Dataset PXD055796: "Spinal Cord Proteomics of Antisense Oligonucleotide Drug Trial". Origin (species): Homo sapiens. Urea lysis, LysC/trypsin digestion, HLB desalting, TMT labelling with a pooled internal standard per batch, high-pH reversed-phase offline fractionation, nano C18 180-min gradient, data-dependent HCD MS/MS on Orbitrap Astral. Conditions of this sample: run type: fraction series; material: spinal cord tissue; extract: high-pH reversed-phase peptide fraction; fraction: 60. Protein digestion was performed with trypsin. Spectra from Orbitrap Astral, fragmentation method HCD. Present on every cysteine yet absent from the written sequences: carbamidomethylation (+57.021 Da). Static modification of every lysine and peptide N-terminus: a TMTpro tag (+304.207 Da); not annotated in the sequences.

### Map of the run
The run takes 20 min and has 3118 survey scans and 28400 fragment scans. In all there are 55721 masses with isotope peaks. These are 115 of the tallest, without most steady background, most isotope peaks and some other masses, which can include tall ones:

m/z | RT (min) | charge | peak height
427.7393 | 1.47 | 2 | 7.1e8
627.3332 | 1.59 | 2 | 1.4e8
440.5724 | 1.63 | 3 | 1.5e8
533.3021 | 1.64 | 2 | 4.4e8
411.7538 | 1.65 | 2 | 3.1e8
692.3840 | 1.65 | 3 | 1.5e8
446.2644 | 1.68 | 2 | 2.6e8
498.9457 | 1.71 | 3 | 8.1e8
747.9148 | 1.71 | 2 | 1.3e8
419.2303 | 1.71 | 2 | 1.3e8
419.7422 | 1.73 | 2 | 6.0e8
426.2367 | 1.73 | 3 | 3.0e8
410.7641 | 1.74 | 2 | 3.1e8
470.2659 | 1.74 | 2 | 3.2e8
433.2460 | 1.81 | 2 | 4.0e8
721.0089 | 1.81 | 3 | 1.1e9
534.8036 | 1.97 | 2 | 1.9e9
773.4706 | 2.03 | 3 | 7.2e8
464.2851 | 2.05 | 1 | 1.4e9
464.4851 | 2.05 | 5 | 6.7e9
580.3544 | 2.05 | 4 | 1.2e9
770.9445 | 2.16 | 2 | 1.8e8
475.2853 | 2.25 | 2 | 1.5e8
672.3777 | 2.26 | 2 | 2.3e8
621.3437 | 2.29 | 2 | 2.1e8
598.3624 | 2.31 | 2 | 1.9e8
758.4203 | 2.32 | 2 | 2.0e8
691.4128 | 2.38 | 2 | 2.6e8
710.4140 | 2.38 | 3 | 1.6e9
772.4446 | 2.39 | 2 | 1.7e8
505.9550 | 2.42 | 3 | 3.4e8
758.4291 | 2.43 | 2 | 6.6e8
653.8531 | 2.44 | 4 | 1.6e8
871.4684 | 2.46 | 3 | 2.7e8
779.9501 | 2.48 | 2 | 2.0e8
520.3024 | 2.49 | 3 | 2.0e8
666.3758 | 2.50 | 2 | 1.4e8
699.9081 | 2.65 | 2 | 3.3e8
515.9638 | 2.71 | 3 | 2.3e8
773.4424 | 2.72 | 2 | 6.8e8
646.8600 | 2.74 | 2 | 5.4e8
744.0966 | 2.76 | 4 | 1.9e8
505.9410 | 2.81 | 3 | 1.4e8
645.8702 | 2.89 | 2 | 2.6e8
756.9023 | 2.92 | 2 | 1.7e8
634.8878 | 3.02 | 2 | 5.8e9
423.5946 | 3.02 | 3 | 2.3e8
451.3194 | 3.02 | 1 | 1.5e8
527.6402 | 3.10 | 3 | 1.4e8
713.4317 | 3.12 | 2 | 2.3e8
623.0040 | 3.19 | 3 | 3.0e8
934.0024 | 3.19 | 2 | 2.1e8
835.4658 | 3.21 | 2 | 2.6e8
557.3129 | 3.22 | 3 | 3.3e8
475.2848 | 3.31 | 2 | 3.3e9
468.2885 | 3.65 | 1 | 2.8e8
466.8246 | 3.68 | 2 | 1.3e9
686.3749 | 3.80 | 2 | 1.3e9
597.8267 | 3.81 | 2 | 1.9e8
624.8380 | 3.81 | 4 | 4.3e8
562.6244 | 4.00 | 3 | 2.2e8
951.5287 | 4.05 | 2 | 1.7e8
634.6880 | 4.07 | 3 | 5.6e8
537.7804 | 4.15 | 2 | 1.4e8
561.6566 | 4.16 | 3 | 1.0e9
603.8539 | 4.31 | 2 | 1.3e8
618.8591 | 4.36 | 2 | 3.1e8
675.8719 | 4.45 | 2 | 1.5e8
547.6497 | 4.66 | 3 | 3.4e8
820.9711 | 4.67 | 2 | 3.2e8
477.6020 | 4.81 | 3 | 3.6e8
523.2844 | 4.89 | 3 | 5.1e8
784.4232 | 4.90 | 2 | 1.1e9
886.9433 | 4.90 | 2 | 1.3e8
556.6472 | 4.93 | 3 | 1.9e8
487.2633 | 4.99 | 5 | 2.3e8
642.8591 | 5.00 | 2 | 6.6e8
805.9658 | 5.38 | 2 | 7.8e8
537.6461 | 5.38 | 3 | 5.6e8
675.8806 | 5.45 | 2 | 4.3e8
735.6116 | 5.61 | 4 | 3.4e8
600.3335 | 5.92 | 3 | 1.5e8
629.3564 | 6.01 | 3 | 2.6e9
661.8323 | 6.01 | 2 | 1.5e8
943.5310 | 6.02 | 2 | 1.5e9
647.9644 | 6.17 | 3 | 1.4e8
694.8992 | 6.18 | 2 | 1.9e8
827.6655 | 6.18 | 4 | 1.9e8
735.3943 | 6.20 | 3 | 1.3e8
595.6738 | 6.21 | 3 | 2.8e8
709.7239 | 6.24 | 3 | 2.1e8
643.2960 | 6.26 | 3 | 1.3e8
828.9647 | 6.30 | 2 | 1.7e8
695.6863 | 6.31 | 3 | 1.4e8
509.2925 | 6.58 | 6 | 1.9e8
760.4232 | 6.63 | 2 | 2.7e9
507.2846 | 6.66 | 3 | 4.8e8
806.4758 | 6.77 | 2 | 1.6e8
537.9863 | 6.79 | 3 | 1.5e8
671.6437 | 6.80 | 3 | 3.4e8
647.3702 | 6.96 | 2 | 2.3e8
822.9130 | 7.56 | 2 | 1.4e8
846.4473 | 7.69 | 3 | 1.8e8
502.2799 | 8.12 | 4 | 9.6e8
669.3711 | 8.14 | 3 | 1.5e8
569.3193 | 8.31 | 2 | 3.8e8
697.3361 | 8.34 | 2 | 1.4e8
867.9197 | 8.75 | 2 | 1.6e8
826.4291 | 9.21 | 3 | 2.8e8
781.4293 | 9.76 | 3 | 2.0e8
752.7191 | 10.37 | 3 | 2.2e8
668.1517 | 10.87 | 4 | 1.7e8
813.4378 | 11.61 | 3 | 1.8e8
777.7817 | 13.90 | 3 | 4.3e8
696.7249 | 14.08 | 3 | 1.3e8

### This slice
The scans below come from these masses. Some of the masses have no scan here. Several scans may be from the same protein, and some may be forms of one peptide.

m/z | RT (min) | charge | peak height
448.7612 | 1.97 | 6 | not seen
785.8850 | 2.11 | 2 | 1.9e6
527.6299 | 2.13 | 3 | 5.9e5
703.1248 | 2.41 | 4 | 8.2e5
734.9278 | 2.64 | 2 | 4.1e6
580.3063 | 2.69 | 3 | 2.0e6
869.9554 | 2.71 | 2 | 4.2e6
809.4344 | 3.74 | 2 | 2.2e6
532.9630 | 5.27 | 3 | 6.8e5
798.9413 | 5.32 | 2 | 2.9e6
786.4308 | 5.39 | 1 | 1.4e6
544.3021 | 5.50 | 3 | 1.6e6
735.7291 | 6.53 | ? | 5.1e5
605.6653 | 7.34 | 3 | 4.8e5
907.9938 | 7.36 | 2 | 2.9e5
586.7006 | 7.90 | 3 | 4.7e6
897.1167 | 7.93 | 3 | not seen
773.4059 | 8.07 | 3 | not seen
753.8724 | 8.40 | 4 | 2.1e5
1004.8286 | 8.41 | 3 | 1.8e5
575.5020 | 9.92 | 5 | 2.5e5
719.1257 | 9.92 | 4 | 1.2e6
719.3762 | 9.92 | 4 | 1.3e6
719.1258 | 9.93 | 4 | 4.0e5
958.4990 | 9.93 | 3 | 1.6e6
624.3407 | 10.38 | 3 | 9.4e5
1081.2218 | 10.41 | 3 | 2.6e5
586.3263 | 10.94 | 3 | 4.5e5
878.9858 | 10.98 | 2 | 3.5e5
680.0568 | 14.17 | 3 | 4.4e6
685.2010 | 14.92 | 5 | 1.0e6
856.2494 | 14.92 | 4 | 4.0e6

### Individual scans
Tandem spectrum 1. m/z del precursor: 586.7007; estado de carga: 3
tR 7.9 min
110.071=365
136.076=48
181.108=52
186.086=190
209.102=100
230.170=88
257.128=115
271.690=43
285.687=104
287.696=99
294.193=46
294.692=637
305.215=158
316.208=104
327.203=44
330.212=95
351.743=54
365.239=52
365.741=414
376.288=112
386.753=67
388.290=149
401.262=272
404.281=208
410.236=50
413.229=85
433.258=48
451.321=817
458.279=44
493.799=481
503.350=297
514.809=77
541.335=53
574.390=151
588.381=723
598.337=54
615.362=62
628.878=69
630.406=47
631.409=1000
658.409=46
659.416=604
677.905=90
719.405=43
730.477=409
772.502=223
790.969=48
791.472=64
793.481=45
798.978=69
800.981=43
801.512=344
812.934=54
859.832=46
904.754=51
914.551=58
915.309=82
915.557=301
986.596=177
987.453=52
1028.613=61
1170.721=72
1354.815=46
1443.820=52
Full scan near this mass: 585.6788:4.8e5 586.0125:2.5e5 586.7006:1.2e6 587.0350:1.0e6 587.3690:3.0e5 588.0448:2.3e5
Assignments: 110.07 immonium H | 181.11 internal AH-CO | 186.09 internal AN | 209.10 internal AH | 294.69 y(2) 2+ | 305.22 tag ion | 327.20 internal VAGV | 330.21 y(3) 2+ | 376.29 a(1) | 386.75 y(4) 2+ | 404.28 b(1) | 451.32 y(1) | 503.35 b(2) | 514.81 y(7) 2+ | 574.39 b(3) | 588.38 y(2) | 631.41 b(4) | 659.42 y(3) | 677.91 y(11) 2+ | 730.48 b(5) | 772.50 y(4) | 801.51 b(6) | 915.56 b(7) | 986.60 b(8) | 1028.61 y(7) | 1170.72 b(10) | 1354.82 y(11)
Putative peptide: VVAGVANALAHK
ID confidence: 99%

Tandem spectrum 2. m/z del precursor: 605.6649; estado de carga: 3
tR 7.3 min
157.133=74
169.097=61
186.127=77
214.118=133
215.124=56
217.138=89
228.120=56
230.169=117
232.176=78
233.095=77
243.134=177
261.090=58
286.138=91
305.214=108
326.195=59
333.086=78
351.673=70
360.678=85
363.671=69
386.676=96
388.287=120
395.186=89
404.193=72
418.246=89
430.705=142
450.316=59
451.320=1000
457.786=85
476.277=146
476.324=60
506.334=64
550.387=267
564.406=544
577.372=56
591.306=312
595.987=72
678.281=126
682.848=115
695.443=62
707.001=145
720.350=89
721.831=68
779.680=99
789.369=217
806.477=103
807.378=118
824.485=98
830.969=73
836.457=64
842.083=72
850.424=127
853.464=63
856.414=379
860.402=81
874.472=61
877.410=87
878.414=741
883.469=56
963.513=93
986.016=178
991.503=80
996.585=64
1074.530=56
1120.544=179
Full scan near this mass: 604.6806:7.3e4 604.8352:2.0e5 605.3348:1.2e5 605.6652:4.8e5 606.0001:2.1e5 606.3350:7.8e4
Assignments: 233.10 internal EM-CO | 243.13 internal IE | 261.09 internal EM | 305.21 tag ion | 451.32 y(1) | 476.28 b(2) | 564.41 y(2) | 591.31 b(3) | 695.44 y(3) | 720.35 b(4) | 789.37 b(5)-H2O | 806.48 y(4)-H2O | 807.38 b(5) | 824.49 y(4) | 850.42 a(6) | 860.40 b(6)-H2O | 878.41 b(6) | 963.51 a(7) | 991.50 b(7) | 1120.54 b(8)
Putative peptide: GNDESAIEMIK
ID confidence: 99%

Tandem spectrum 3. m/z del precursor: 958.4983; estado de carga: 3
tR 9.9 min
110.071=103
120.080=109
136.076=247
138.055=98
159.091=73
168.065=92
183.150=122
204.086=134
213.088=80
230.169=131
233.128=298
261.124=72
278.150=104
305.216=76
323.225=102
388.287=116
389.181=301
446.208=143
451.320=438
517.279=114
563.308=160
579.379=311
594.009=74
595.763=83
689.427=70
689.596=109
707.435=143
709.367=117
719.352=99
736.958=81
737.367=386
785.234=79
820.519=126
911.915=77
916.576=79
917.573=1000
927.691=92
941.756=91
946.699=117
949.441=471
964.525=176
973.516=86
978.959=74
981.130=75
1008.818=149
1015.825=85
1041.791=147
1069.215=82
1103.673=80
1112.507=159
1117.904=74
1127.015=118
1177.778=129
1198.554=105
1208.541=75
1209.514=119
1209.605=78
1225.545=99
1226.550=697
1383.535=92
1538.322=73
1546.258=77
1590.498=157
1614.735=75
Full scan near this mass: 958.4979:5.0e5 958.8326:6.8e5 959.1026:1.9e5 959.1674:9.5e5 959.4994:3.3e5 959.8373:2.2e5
Assignments: 136.08 immonium Y | 213.09 internal PD | 233.13 internal PY-CO | 261.12 internal PY | 305.22 tag ion | 389.18 internal PYQ | 451.32 y(1) | 563.31 b(2) | 579.38 y(2) | 689.43 y(3)-H2O | 707.44 y(3) | 709.37 a(4) | 719.35 b(4)-H2O | 737.37 b(4) | 820.52 y(4) | 917.57 y(5) | 949.44 b(6) | 1103.67 y(7) | 1112.51 b(7) | 1198.55 a(8) | 1208.54 b(8)-H2O | 1209.51 b(8)-NH3 | 1226.55 b(8) | 1614.74 b(11)
Putative peptide: EESSPDYNPYQGVSVPLQQK
ID confidence: 99%

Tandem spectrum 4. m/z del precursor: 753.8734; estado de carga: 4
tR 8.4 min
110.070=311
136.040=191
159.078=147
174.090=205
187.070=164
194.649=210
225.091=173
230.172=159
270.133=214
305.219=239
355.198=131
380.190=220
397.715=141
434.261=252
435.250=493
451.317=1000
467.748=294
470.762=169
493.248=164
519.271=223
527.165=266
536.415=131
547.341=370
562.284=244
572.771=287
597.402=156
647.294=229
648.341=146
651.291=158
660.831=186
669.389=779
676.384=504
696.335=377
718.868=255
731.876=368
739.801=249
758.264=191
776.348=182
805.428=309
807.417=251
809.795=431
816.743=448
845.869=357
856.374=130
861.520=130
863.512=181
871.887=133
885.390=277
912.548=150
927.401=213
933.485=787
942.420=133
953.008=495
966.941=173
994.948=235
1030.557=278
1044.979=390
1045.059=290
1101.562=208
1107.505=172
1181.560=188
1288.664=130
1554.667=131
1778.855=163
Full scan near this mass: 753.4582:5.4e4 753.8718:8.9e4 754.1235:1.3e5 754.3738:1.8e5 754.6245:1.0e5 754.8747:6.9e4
Assignments: 110.07 immonium H | 380.19 internal EHL | 434.26 b(1) | 451.32 y(1) | 547.34 b(2) | 669.39 y(3) | 676.38 b(3) | 805.43 b(4) | 845.87 b(11) 2+ | 933.49 b(5) | 994.95 b(14) 2+
Putative peptide: ELEEQMDMNEHLQGQLNSMK
ID confidence: 90%

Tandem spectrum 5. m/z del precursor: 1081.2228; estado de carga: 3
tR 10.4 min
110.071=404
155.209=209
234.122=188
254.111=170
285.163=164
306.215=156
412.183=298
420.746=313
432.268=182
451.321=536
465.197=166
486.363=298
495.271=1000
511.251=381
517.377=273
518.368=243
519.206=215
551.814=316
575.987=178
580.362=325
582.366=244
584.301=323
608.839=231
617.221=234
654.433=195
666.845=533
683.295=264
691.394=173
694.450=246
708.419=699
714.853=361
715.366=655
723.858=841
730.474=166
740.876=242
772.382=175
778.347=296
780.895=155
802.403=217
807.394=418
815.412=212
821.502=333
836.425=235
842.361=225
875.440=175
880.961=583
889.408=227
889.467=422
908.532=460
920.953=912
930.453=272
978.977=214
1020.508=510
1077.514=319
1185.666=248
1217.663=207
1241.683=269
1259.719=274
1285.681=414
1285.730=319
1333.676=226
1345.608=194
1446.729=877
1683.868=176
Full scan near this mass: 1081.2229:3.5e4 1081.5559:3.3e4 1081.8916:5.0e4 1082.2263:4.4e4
Assignments: 110.07 immonium H | 412.18 internal PQGE | 451.32 y(1) | 465.20 internal TFES | 495.27 b(6) 2+ | 511.25 internal PQGEV | 517.38 b(2) | 551.81 b(7) 2+ | 580.36 y(2) | 654.43 b(3) | 666.85 b(9) 2+ | 691.39 y(3)-NH3 | 708.42 y(3) | 714.85 b(10)-H2O 2+ | 723.86 b(10) 2+ | 772.38 b(11) 2+ | 821.50 y(4) | 836.43 b(12) 2+ | 889.47 y(13)-H2O 2+ | 908.53 y(5) | 920.95 b(14)-NH3 2+ | 978.98 b(15) 2+ | 1020.51 b(16)-H2O 2+ | 1217.66 b(8) | 1285.68 y(8) | 1446.73 b(10)
Putative peptide: VLHYGDLDDNPQGEVTFESLQEK
ID confidence: 99%

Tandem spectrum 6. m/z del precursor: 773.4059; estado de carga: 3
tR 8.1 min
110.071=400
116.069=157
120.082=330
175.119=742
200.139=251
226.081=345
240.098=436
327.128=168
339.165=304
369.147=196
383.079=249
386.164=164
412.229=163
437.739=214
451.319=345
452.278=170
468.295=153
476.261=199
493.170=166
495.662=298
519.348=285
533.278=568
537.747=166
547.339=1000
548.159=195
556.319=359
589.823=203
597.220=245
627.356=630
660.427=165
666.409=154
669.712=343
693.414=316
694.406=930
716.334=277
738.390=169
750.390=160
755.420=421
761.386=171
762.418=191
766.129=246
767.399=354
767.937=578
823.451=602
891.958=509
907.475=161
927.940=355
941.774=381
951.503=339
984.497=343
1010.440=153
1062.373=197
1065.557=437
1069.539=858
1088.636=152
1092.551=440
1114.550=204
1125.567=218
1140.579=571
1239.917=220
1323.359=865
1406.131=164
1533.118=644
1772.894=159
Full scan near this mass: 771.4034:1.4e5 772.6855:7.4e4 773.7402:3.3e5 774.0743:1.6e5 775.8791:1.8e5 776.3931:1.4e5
Assignments: 120.08 immonium F | 175.12 y(1) | 386.16 internal AANE | 519.35 a(2) | 547.34 b(2) | 556.32 y(5) | 627.36 y(6) | 666.41 a(3) | 694.41 b(3) | 738.39 y(7)-NH3 | 755.42 y(7) | 767.40 precursor-H2O 3+ | 823.45 b(4) | 951.50 b(5) | 1065.56 b(6) | 1069.54 y(10) | 1140.58 y(11)
Putative peptide: IEFEQNLAANEQAGPINR
ID confidence: 99%

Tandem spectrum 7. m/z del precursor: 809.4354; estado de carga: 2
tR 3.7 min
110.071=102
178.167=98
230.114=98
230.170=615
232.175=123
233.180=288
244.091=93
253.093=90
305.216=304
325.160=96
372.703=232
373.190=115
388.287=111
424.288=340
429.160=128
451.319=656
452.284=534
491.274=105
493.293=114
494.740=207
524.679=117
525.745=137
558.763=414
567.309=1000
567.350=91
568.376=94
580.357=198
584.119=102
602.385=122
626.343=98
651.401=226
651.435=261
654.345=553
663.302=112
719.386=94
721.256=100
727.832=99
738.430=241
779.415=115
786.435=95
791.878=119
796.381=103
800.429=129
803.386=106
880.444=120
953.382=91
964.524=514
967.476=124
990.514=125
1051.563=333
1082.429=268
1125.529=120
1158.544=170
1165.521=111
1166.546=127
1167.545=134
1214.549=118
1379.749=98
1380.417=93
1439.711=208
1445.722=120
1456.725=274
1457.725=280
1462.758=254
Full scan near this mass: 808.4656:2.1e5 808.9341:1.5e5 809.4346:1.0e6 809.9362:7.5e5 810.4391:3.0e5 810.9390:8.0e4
Assignments: 305.22 tag ion | 424.29 a(1) | 429.16 internal DSPE | 451.32 y(1) | 452.28 b(1) | 567.31 b(2) | 580.36 y(2) | 626.34 a(3) | 651.40 y(3) | 654.35 b(3) | 738.43 y(4) | 800.43 precursor-H2O 2+ | 880.44 b(5) | 964.52 y(6) | 967.48 b(6) | 1051.56 y(7) | 1167.55 b(8)
Putative peptide: FDSPESAEK
ID confidence: 99%

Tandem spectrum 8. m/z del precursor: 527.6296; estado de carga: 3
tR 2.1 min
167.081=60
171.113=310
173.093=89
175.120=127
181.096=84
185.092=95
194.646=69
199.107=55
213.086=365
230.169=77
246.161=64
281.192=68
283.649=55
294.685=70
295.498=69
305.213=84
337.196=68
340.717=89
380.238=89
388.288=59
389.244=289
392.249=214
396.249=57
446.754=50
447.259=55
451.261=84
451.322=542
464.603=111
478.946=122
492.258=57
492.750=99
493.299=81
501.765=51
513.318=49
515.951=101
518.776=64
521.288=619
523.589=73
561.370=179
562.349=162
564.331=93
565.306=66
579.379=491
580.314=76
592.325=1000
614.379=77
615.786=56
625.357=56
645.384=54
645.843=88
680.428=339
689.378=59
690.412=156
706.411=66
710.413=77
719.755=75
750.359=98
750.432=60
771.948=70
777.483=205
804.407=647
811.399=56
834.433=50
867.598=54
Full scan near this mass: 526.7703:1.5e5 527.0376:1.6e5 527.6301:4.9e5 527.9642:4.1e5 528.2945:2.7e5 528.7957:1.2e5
Assignments: 171.11 internal PT-CO | 181.10 internal PT-H2O | 185.09 internal PD-CO | 199.11 internal PT | 213.09 internal PD | 305.21 tag ion | 340.72 y(3) 2+ | 380.24 y(4)-H2O 2+ | 389.24 y(4) 2+ | 392.25 b(1) | 446.75 y(5) 2+ | 447.26 y(5) 2+ 13C | 451.32 y(1) | 493.30 a(2) | 521.29 b(2) | 561.37 y(2)-H2O | 562.35 y(2)-NH3 | 564.33 a(3) | 579.38 y(2) | 592.33 b(3) | 680.43 y(3) | 689.38 b(4) | 777.48 y(4) | 804.41 b(5)
Putative peptide: SEAPDPTQK
ID confidence: 99%

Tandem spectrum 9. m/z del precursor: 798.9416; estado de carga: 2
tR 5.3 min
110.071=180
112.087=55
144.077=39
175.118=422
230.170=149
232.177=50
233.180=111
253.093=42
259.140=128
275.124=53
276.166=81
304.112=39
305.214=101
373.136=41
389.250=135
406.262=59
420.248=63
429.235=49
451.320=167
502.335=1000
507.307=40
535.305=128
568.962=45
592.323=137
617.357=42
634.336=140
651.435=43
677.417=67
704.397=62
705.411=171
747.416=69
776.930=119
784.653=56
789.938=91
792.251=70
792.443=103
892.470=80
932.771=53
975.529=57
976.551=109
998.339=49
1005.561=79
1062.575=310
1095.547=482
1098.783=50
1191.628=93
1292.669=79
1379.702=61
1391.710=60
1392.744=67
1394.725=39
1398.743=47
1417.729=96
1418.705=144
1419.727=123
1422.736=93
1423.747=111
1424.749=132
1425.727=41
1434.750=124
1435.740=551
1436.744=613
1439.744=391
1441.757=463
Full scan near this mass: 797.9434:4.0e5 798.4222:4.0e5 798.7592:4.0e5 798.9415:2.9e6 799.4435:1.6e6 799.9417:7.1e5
Assignments: 112.09 immonium R-NH3 | 175.12 y(1) | 259.14 y(2)-NH3 | 276.17 y(2) | 304.11 internal TSD | 305.21 tag ion | 389.25 y(3) | 406.26 b(1) | 429.24 internal SDII | 502.34 y(4) | 507.31 a(2) | 535.31 b(2) | 592.32 b(3) | 617.36 y(5) | 677.42 a(4) | 704.40 y(6) | 705.41 b(4) | 789.94 precursor-H2O 2+ | 792.44 b(5) | 892.47 y(8) | 1005.56 y(9) | 1062.58 y(10) | 1095.55 b(8) | 1191.63 y(11)
Putative peptide: TEGISTSDIITR
ID confidence: 99%

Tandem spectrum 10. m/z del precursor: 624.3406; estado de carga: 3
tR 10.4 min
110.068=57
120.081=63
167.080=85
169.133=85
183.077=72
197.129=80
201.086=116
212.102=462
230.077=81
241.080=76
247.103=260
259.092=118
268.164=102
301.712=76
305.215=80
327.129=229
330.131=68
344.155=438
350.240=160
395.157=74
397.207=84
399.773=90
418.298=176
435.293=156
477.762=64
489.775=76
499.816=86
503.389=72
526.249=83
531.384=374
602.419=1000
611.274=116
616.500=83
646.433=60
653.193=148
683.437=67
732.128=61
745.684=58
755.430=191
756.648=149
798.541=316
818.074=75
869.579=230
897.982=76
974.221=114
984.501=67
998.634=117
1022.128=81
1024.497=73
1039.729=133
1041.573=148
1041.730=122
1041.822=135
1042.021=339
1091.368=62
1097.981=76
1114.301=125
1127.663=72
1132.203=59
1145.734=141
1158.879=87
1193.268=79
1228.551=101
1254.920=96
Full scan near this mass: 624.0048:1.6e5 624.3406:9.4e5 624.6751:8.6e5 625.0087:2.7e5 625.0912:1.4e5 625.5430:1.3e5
Assignments: 230.08 y(2)-NH3 | 247.10 y(2) | 268.16 internal APV | 305.22 tag ion | 327.13 y(3)-NH3 | 330.13 internal AEE | 344.16 y(3) | 397.21 internal PVAE | 418.30 b(1) | 503.39 a(2) | 526.25 internal PVAEE | 531.38 b(2) | 602.42 b(3) | 798.54 b(5) | 869.58 b(6) | 998.63 b(7) | 1127.66 b(8)
Putative peptide: LIAPVAEEEATVPNN
ID confidence: 99%

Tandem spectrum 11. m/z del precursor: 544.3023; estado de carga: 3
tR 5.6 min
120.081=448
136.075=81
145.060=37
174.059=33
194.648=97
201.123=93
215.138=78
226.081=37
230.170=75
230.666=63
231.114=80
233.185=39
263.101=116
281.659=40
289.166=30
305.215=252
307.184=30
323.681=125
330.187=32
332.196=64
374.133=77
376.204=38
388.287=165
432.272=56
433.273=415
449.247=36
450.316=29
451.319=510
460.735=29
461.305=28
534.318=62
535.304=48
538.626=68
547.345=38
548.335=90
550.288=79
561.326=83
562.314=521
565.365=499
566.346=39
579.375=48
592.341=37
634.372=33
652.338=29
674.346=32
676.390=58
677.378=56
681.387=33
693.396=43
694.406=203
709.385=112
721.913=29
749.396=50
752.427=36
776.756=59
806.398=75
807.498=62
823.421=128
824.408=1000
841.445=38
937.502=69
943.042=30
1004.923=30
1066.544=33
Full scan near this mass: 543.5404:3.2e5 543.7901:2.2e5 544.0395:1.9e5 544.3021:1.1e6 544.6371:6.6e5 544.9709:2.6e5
Assignments: 120.08 immonium F | 263.10 internal FD | 305.22 tag ion | 433.27 b(1) | 451.32 y(1) | 534.32 a(2) | 535.30 y(6) 2+ | 538.63 precursor-NH3 3+ | 548.34 y(2)-NH3 | 562.31 b(2) | 565.37 y(2) | 676.39 y(3)-H2O | 677.38 y(3)-NH3 | 681.39 a(3) | 694.41 y(3) | 709.39 b(3) | 806.40 b(4)-H2O | 807.50 y(4) | 824.41 b(4) | 937.50 b(5) | 1066.54 b(6)
Putative peptide: QEFDLENK
ID confidence: 99%

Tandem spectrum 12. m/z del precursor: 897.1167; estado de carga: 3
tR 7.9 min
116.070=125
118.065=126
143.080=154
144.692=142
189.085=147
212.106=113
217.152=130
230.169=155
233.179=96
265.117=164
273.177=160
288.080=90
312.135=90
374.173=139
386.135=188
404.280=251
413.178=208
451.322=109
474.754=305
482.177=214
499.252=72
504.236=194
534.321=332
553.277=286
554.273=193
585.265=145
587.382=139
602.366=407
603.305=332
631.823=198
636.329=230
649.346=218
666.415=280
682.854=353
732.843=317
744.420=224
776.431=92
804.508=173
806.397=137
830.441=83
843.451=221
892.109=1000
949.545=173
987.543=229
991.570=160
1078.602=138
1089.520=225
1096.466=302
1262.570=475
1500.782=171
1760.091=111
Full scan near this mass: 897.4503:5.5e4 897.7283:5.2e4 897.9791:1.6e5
Assignments: 451.32 y(1) | 504.24 b(6) 2+ | 603.31 b(8) 2+ | 631.82 b(9) 2+ | 666.42 y(3) | 732.84 b(11) 2+ | 806.40 b(4) | 949.55 y(5) | 1078.60 y(6) | 1089.52 b(7)-NH3
Putative peptide: DRDDNSVVGSDFEPWTNK
ID confidence: 99%

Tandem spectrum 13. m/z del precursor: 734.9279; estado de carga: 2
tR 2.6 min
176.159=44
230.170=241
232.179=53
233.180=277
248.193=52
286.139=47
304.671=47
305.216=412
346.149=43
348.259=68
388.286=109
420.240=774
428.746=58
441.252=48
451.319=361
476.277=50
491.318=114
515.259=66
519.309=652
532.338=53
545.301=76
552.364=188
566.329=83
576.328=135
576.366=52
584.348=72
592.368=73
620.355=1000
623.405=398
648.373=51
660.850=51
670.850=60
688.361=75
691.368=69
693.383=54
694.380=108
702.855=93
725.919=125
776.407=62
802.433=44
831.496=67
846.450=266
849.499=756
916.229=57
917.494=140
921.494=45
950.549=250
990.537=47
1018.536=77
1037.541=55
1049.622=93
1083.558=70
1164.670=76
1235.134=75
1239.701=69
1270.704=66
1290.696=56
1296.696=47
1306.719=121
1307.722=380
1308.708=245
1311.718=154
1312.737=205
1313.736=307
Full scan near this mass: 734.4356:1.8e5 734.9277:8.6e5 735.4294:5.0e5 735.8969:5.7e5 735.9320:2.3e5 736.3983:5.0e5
Assignments: 305.22 tag ion | 420.24 b(1) | 451.32 y(1) | 491.32 a(2) | 519.31 b(2) | 552.36 y(2) | 592.37 a(3) | 620.36 b(3) | 623.41 y(3) | 725.92 precursor-H2O 2+ | 831.50 y(5)-H2O | 846.45 b(5) | 849.50 y(5) | 917.49 b(6) | 950.55 y(6) | 990.54 a(7) | 1018.54 b(7) | 1049.62 y(7)
Putative peptide: DVTPEATK
ID confidence: 99%

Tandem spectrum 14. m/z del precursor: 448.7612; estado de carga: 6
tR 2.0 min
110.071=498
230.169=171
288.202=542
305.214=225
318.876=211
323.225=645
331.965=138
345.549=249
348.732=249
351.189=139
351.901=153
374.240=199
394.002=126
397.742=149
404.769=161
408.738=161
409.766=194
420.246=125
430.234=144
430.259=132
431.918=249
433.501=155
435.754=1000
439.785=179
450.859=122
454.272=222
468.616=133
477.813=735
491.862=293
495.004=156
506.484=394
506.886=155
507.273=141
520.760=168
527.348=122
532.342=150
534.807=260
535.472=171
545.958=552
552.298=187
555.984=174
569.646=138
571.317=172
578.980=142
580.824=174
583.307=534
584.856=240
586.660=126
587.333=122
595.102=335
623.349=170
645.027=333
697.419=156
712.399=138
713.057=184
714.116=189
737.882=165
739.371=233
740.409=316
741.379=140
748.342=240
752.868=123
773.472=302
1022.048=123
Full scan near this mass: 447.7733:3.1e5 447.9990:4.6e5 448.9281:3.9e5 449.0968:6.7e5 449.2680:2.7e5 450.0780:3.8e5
Assignments: no ion series assigned
Putative peptide: no reliable match

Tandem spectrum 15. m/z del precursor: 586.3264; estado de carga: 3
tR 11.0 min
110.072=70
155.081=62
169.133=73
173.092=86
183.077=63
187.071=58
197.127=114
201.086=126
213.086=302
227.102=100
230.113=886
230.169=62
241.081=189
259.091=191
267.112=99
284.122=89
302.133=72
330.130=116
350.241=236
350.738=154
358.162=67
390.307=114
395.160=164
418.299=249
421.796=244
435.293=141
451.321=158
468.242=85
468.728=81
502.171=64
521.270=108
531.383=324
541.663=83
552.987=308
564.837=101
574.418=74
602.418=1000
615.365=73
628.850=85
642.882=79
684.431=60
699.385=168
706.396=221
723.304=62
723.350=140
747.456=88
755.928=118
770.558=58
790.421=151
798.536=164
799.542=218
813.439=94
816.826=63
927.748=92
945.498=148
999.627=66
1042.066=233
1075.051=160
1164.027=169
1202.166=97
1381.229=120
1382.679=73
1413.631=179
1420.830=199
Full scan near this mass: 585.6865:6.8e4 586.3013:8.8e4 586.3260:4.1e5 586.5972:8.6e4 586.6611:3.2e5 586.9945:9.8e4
Relative to scan 10, this peptide measures about 114.04 Da lighter. Recurring here: that scan's b(1), b(2), b(3) and b(5). Shifted by that mass: scan 10's y(3) to 230.11 (y(2) here).
Assignments: 213.09 y(2)-NH3 | 230.11 y(2) | 284.12 internal EAT-H2O | 302.13 internal EAT | 330.13 internal AEE | 390.31 a(1) | 418.30 b(1) | 531.38 b(2) | 574.42 a(3) | 602.42 b(3) | 798.54 b(5)
Putative peptide: LIAPVAEEEATVPN
ID confidence: 85%

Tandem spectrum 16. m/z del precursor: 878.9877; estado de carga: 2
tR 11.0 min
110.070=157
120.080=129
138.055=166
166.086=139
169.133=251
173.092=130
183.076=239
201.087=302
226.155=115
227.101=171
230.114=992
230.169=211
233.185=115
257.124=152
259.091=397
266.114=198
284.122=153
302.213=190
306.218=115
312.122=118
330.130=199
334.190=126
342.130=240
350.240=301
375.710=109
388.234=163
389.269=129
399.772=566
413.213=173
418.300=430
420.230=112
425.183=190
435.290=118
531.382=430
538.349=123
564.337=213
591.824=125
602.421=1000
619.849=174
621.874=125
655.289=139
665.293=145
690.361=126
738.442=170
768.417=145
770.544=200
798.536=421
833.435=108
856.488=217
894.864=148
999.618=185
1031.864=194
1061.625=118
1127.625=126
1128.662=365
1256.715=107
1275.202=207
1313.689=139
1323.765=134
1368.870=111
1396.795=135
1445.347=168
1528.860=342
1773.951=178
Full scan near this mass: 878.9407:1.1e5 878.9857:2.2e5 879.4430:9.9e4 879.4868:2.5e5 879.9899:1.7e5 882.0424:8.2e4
The same neutral mass as scan 15, in a different charge state and at about the same time. Shared peaks include scan 15's b(1), b(2), b(3), b(5) and y(2).
Assignments: 230.11 y(2) | 312.12 internal AEE-H2O | 330.13 internal AEE | 418.30 b(1) | 531.38 b(2) | 602.42 b(3) | 770.54 a(5) | 798.54 b(5) | 1256.72 b(9)
Putative peptide: LIAPVAEEEATVPN
ID confidence: 70%

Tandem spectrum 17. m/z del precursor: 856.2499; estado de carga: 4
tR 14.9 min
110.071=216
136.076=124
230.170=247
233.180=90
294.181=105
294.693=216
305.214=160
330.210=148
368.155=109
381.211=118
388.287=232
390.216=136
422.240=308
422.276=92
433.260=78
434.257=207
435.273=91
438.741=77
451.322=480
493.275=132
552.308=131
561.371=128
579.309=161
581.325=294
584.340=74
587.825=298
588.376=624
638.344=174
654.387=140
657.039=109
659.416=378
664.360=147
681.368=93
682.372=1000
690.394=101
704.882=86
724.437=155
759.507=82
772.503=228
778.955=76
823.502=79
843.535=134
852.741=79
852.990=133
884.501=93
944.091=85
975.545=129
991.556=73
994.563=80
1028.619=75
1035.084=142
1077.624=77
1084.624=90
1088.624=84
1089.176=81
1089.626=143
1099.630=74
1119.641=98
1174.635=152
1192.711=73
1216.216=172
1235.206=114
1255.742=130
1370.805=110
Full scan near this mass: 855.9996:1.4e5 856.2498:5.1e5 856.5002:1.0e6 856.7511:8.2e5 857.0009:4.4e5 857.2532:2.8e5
Against scan 1, this peptide measures about 1663.89 Da heavier. The peaks in common include that scan's y(1), y(2), y(2) 2+, y(3), y(3) 2+, y(4) and y(7).
Assignments: 110.07 immonium H | 136.08 immonium Y | 294.18 internal PPV | 294.69 y(2) 2+ | 305.21 tag ion | 330.21 y(3) 2+ | 422.24 internal PPVQ | 422.28 y(5) 2+ | 434.26 b(1) | 451.32 y(1) | 493.28 internal PPVQA | 561.37 internal QK | 581.33 b(2) | 584.34 y(9)-NH3 2+ | 588.38 y(2) | 659.42 y(3) | 664.36 b(3)-H2O | 682.37 b(3) | 759.51 internal QKVV | 772.50 y(4) | 823.50 internal YQKV | 843.54 y(5) | 975.55 b(6) | 1028.62 y(7) | 1119.64 b(15) 2+ | 1174.64 b(8) | 1255.74 y(10) | 1370.81 y(21) 2+
Putative peptide: EFTPPVQAAYQKVVAGVANALAHK
ID confidence: 99%

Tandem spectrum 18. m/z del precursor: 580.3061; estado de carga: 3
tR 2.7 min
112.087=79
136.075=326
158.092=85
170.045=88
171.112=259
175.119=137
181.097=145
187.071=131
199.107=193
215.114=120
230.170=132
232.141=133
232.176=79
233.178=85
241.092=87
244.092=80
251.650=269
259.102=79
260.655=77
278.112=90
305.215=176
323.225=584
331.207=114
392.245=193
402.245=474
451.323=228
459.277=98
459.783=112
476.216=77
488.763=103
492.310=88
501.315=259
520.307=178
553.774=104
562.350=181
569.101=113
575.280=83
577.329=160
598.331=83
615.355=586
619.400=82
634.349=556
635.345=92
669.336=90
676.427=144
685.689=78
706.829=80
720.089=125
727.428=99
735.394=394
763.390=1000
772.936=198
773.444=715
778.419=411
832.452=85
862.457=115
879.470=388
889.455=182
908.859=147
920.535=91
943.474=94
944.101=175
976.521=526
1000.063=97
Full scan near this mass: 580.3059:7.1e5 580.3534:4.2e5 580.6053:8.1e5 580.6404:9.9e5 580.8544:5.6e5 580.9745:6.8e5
Assignments: 112.09 immonium R-NH3 | 136.08 immonium Y | 158.09 y(1)-NH3 | 171.11 internal VA | 175.12 y(1) | 181.10 internal PT-H2O | 187.07 internal GE | 199.11 internal PT | 215.11 y(2)-NH3 | 232.14 y(2) | 244.09 internal GGE | 278.11 internal YN | 305.22 tag ion | 331.21 y(3) | 392.25 b(1) | 402.25 y(4) | 476.22 internal PTYN | 488.76 y(9) 2+ | 492.31 a(2) | 501.32 y(5) | 520.31 b(2) | 575.28 internal PTYNV | 577.33 b(3) | 598.33 y(6)-NH3 | 615.36 y(6) | 634.35 b(4) | 735.39 a(5) | 763.39 b(5) | 778.42 y(7) | 879.47 y(8) | 943.47 b(7)-H2O | 976.52 y(9)
Putative peptide: SQGGEPTYNVAVGR
ID confidence: 99%

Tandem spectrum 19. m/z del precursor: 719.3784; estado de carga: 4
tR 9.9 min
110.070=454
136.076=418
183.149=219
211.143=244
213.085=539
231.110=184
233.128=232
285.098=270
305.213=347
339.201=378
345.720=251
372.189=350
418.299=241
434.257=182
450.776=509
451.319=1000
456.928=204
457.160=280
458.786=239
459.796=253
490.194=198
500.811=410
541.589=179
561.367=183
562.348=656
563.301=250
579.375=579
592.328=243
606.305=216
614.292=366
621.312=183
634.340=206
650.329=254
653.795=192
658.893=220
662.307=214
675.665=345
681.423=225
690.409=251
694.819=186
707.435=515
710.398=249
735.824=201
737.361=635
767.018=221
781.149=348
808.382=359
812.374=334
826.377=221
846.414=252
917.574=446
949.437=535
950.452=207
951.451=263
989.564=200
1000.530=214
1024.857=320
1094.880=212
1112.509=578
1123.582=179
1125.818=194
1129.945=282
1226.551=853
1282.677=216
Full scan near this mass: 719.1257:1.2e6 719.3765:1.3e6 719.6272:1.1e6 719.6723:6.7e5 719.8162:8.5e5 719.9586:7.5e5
Assignments: 136.08 immonium Y | 305.21 tag ion | 339.20 internal PLQ | 372.19 internal QGVS | 434.26 b(1) | 450.78 y(5)-NH3 2+ | 451.32 y(1) | 490.19 internal PDYN | 561.37 y(2)-H2O | 562.35 y(2)-NH3 | 563.30 b(2) | 579.38 y(2) | 650.33 b(3) | 690.41 y(3)-NH3 | 707.44 y(3) | 737.36 b(4) | 917.57 y(5) | 949.44 b(6) | 1112.51 b(7) | 1226.55 b(8)
Putative peptide: EESSPDYNPYQGVSVPLQQK as its M+1 isotope
ID confidence: 99%

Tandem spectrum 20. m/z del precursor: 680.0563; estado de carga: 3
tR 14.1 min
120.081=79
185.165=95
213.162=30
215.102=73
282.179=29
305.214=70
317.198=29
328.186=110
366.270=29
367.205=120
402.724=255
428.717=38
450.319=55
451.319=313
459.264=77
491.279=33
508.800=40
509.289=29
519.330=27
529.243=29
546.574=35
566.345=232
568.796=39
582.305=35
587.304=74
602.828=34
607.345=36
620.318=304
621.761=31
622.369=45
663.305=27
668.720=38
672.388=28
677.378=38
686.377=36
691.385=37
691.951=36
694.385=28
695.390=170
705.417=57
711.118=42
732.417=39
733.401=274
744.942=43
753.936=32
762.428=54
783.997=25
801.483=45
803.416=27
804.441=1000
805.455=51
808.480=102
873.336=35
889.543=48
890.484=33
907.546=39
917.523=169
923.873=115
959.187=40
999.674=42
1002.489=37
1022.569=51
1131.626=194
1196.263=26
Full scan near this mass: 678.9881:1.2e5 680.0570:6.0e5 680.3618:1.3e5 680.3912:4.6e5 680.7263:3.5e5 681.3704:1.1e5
Assignments: 215.10 internal VD | 305.21 tag ion | 328.19 internal LVD | 451.32 y(1) | 491.28 b(2) | 566.35 y(2) | 620.32 b(3) | 677.38 y(3)-H2O | 695.39 y(3) | 733.40 b(4) | 804.44 b(5) | 808.48 y(4) | 889.54 y(5)-H2O | 907.55 y(5) | 917.52 b(6) | 1022.57 y(6) | 1131.63 b(8)
Putative peptide: ADELALVDVLEDK
ID confidence: 50%
Competing matches: ADELALVDVIEDK 50%
The I/L forms fit the peaks equally well.

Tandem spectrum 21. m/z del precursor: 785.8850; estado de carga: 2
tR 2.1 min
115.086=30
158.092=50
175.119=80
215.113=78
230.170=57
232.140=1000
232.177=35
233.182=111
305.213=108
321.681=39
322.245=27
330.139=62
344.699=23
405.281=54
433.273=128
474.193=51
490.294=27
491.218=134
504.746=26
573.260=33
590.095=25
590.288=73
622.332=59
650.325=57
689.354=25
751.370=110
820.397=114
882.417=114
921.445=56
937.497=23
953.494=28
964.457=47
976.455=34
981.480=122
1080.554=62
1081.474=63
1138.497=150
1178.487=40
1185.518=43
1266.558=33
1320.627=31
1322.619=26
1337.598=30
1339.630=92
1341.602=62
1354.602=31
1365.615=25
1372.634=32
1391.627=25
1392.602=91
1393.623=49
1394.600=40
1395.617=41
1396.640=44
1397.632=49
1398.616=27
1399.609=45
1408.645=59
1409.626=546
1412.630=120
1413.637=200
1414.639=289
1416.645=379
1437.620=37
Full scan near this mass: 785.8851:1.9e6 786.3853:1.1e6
Assignments: 158.09 y(1)-NH3 | 175.12 y(1) | 215.11 y(2)-NH3 | 232.14 y(2) | 305.21 tag ion | 330.14 y(3)-NH3 | 405.28 a(1) | 433.27 b(1) | 474.19 y(5)-NH3 | 490.29 b(2) | 491.22 y(5) | 573.26 y(6)-NH3 | 590.29 y(6) | 622.33 a(3) | 650.33 b(3) | 689.35 y(7) | 751.37 b(4) | 820.40 y(8) | 882.42 b(5) | 921.45 y(9) | 964.46 b(6)-NH3 | 981.48 b(6) | 1080.55 b(7) | 1081.47 y(10) | 1138.50 y(11) | 1339.63 b(10) | 1396.64 b(11) | 1397.63 b(11) 13C
Putative peptide: QGCTMVVGSDGR
ID confidence: 99%

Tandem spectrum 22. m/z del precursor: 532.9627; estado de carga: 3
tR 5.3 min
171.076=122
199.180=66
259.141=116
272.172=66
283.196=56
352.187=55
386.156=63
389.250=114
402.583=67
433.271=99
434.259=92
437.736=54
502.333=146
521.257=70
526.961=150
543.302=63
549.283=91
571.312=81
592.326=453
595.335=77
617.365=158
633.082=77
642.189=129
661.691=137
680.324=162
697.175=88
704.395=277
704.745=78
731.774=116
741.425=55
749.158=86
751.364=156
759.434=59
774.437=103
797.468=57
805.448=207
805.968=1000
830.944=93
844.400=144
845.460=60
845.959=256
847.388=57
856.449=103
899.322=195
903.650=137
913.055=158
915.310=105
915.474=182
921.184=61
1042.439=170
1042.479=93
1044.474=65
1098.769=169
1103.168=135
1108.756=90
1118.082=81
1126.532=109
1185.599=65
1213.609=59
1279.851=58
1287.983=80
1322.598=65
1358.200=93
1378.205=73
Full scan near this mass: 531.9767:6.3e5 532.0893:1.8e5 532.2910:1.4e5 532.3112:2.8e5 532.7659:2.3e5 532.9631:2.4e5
The same neutral mass as scan 9, in a different charge state and at about the same time. The peaks in common include that scan's b(3), y(3), y(4), y(5) and y(6).
Assignments: 259.14 y(2)-NH3 | 389.25 y(3) | 437.74 y(8)-H2O 2+ | 502.33 y(4) | 526.96 precursor-H2O 3+ | 592.33 b(3) | 617.37 y(5) | 704.40 y(6) | 774.44 b(5)-H2O | 805.45 y(7)
Putative peptide: TEGISTSDIITR
ID confidence: 99%

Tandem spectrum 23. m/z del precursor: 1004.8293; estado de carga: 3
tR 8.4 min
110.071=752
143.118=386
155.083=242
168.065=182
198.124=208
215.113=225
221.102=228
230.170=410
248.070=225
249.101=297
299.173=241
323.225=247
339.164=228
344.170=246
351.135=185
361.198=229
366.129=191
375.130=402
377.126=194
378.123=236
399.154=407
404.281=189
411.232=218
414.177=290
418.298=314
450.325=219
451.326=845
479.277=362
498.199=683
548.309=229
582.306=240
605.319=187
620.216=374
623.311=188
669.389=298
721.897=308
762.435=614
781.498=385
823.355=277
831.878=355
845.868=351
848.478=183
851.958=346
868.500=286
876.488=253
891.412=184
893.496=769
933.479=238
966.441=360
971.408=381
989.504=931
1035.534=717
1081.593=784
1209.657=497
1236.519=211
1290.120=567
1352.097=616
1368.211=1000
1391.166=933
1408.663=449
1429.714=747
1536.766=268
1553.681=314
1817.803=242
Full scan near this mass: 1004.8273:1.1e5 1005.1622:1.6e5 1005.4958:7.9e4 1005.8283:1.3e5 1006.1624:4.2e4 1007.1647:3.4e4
The same neutral mass as scan 4, at another charge and at about the same time. Recurring here: that scan's b(5), b(11) 2+, y(1) and y(3).
Assignments: 110.07 immonium H | 299.17 internal LQG | 375.13 internal QMD | 451.33 y(1) | 669.39 y(3) | 721.90 y(10)-NH3 2+ | 845.87 b(11) 2+ | 851.96 y(12) 2+ | 933.48 b(5) | 966.44 b(13) 2+ | 1081.59 y(7) | 1209.66 y(8) | 1290.12 y(19) 2+ | 1553.68 b(10)
Putative peptide: ELEEQMDMNEHLQGQLNSMK
ID confidence: 90%

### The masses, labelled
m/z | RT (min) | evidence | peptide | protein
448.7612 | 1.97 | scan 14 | unknown | -
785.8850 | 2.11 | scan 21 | QGCTMVVGSDGR | PGM5
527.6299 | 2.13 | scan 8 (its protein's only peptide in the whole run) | SEAPDPTQK | MAP4K4 (or a close relative) (rests on one peptide)
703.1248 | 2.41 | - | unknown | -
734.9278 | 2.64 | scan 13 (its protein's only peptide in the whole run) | DVTPEATK | GPHN (rests on one peptide)
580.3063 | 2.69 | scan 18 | SQGGEPTYNVAVGR | PFN2
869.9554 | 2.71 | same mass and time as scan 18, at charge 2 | SQGGEPTYNVAVGR | PFN2
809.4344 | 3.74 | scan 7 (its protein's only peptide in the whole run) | FDSPESAEK | MYEF2 (rests on one peptide)
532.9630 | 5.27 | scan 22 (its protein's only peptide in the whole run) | TEGISTSDIITR | PCYT1A (or a close relative) (rests on one peptide)
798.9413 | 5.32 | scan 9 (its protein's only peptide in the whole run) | TEGISTSDIITR | PCYT1A (or a close relative) (rests on one peptide)
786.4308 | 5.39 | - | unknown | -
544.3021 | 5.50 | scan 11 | QEFDLENK | PGM5
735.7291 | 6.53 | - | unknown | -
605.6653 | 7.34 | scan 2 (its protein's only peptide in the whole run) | GNDESAIEMIK | WDR11 (rests on one peptide)
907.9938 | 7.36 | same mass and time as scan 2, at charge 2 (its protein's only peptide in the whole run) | GNDESAIEMIK | WDR11 (rests on one peptide)
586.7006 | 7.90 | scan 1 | VVAGVANALAHK | HBB (or a close relative)
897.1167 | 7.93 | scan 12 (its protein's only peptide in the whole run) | DRDDNSVVGSDFEPWTNK | VPS35L (rests on one peptide)
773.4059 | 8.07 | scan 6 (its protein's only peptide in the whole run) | IEFEQNLAANEQAGPINR | RNF40 (rests on one peptide)
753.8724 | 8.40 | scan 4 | ELEEQMDMNEHLQGQLNSMK | CGNL1
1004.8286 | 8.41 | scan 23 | ELEEQMDMNEHLQGQLNSMK | CGNL1
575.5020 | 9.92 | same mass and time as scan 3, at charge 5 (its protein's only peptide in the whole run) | EESSPDYNPYQGVSVPLQQK | SCG2 (rests on one peptide)
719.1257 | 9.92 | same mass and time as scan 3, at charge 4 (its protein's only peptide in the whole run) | EESSPDYNPYQGVSVPLQQK | SCG2 (rests on one peptide)
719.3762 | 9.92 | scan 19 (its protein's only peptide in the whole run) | EESSPDYNPYQGVSVPLQQK as its M+1 isotope | SCG2 (rests on one peptide)
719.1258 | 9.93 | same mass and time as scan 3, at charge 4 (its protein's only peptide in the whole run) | EESSPDYNPYQGVSVPLQQK | SCG2 (rests on one peptide)
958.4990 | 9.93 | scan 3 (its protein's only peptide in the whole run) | EESSPDYNPYQGVSVPLQQK | SCG2 (rests on one peptide)
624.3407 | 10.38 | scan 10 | LIAPVAEEEATVPNN | LDHB
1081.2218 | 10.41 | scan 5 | VLHYGDLDDNPQGEVTFESLQEK | ELMO2
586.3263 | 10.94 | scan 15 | LIAPVAEEEATVPN | LDHB
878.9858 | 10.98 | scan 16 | LIAPVAEEEATVPN (uncertain) | LDHB, if the peptide is right
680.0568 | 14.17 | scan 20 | ADELALVDVLEDK (I or L uncertain) | LDHB (or a close relative)
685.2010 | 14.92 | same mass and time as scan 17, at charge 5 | EFTPPVQAAYQKVVAGVANALAHK | HBB (or a close relative)
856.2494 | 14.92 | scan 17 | EFTPPVQAAYQKVVAGVANALAHK | HBB (or a close relative)

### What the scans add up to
- Scans 1 and 17: 2 peptides of Hemoglobin subunit beta (HBB, P68871). These scans cover residues 122-145 of its 147 residues. 1 of the peptides could also come from a close relative.
- Scans 10, 15 and 20: 3 peptides of L-lactate dehydrogenase B chain (LDHB, P07195). These scans cover residues 8-22 and 46-58 of its 334 residues. 1 of the peptides could also come from a close relative. Scan 16 may belong here too.
- Scans 11 and 21: 2 peptides of Phosphoglucomutase-like protein 5 (PGM5, Q15124). These scans cover residues 58-69 and 178-185 of its 567 residues.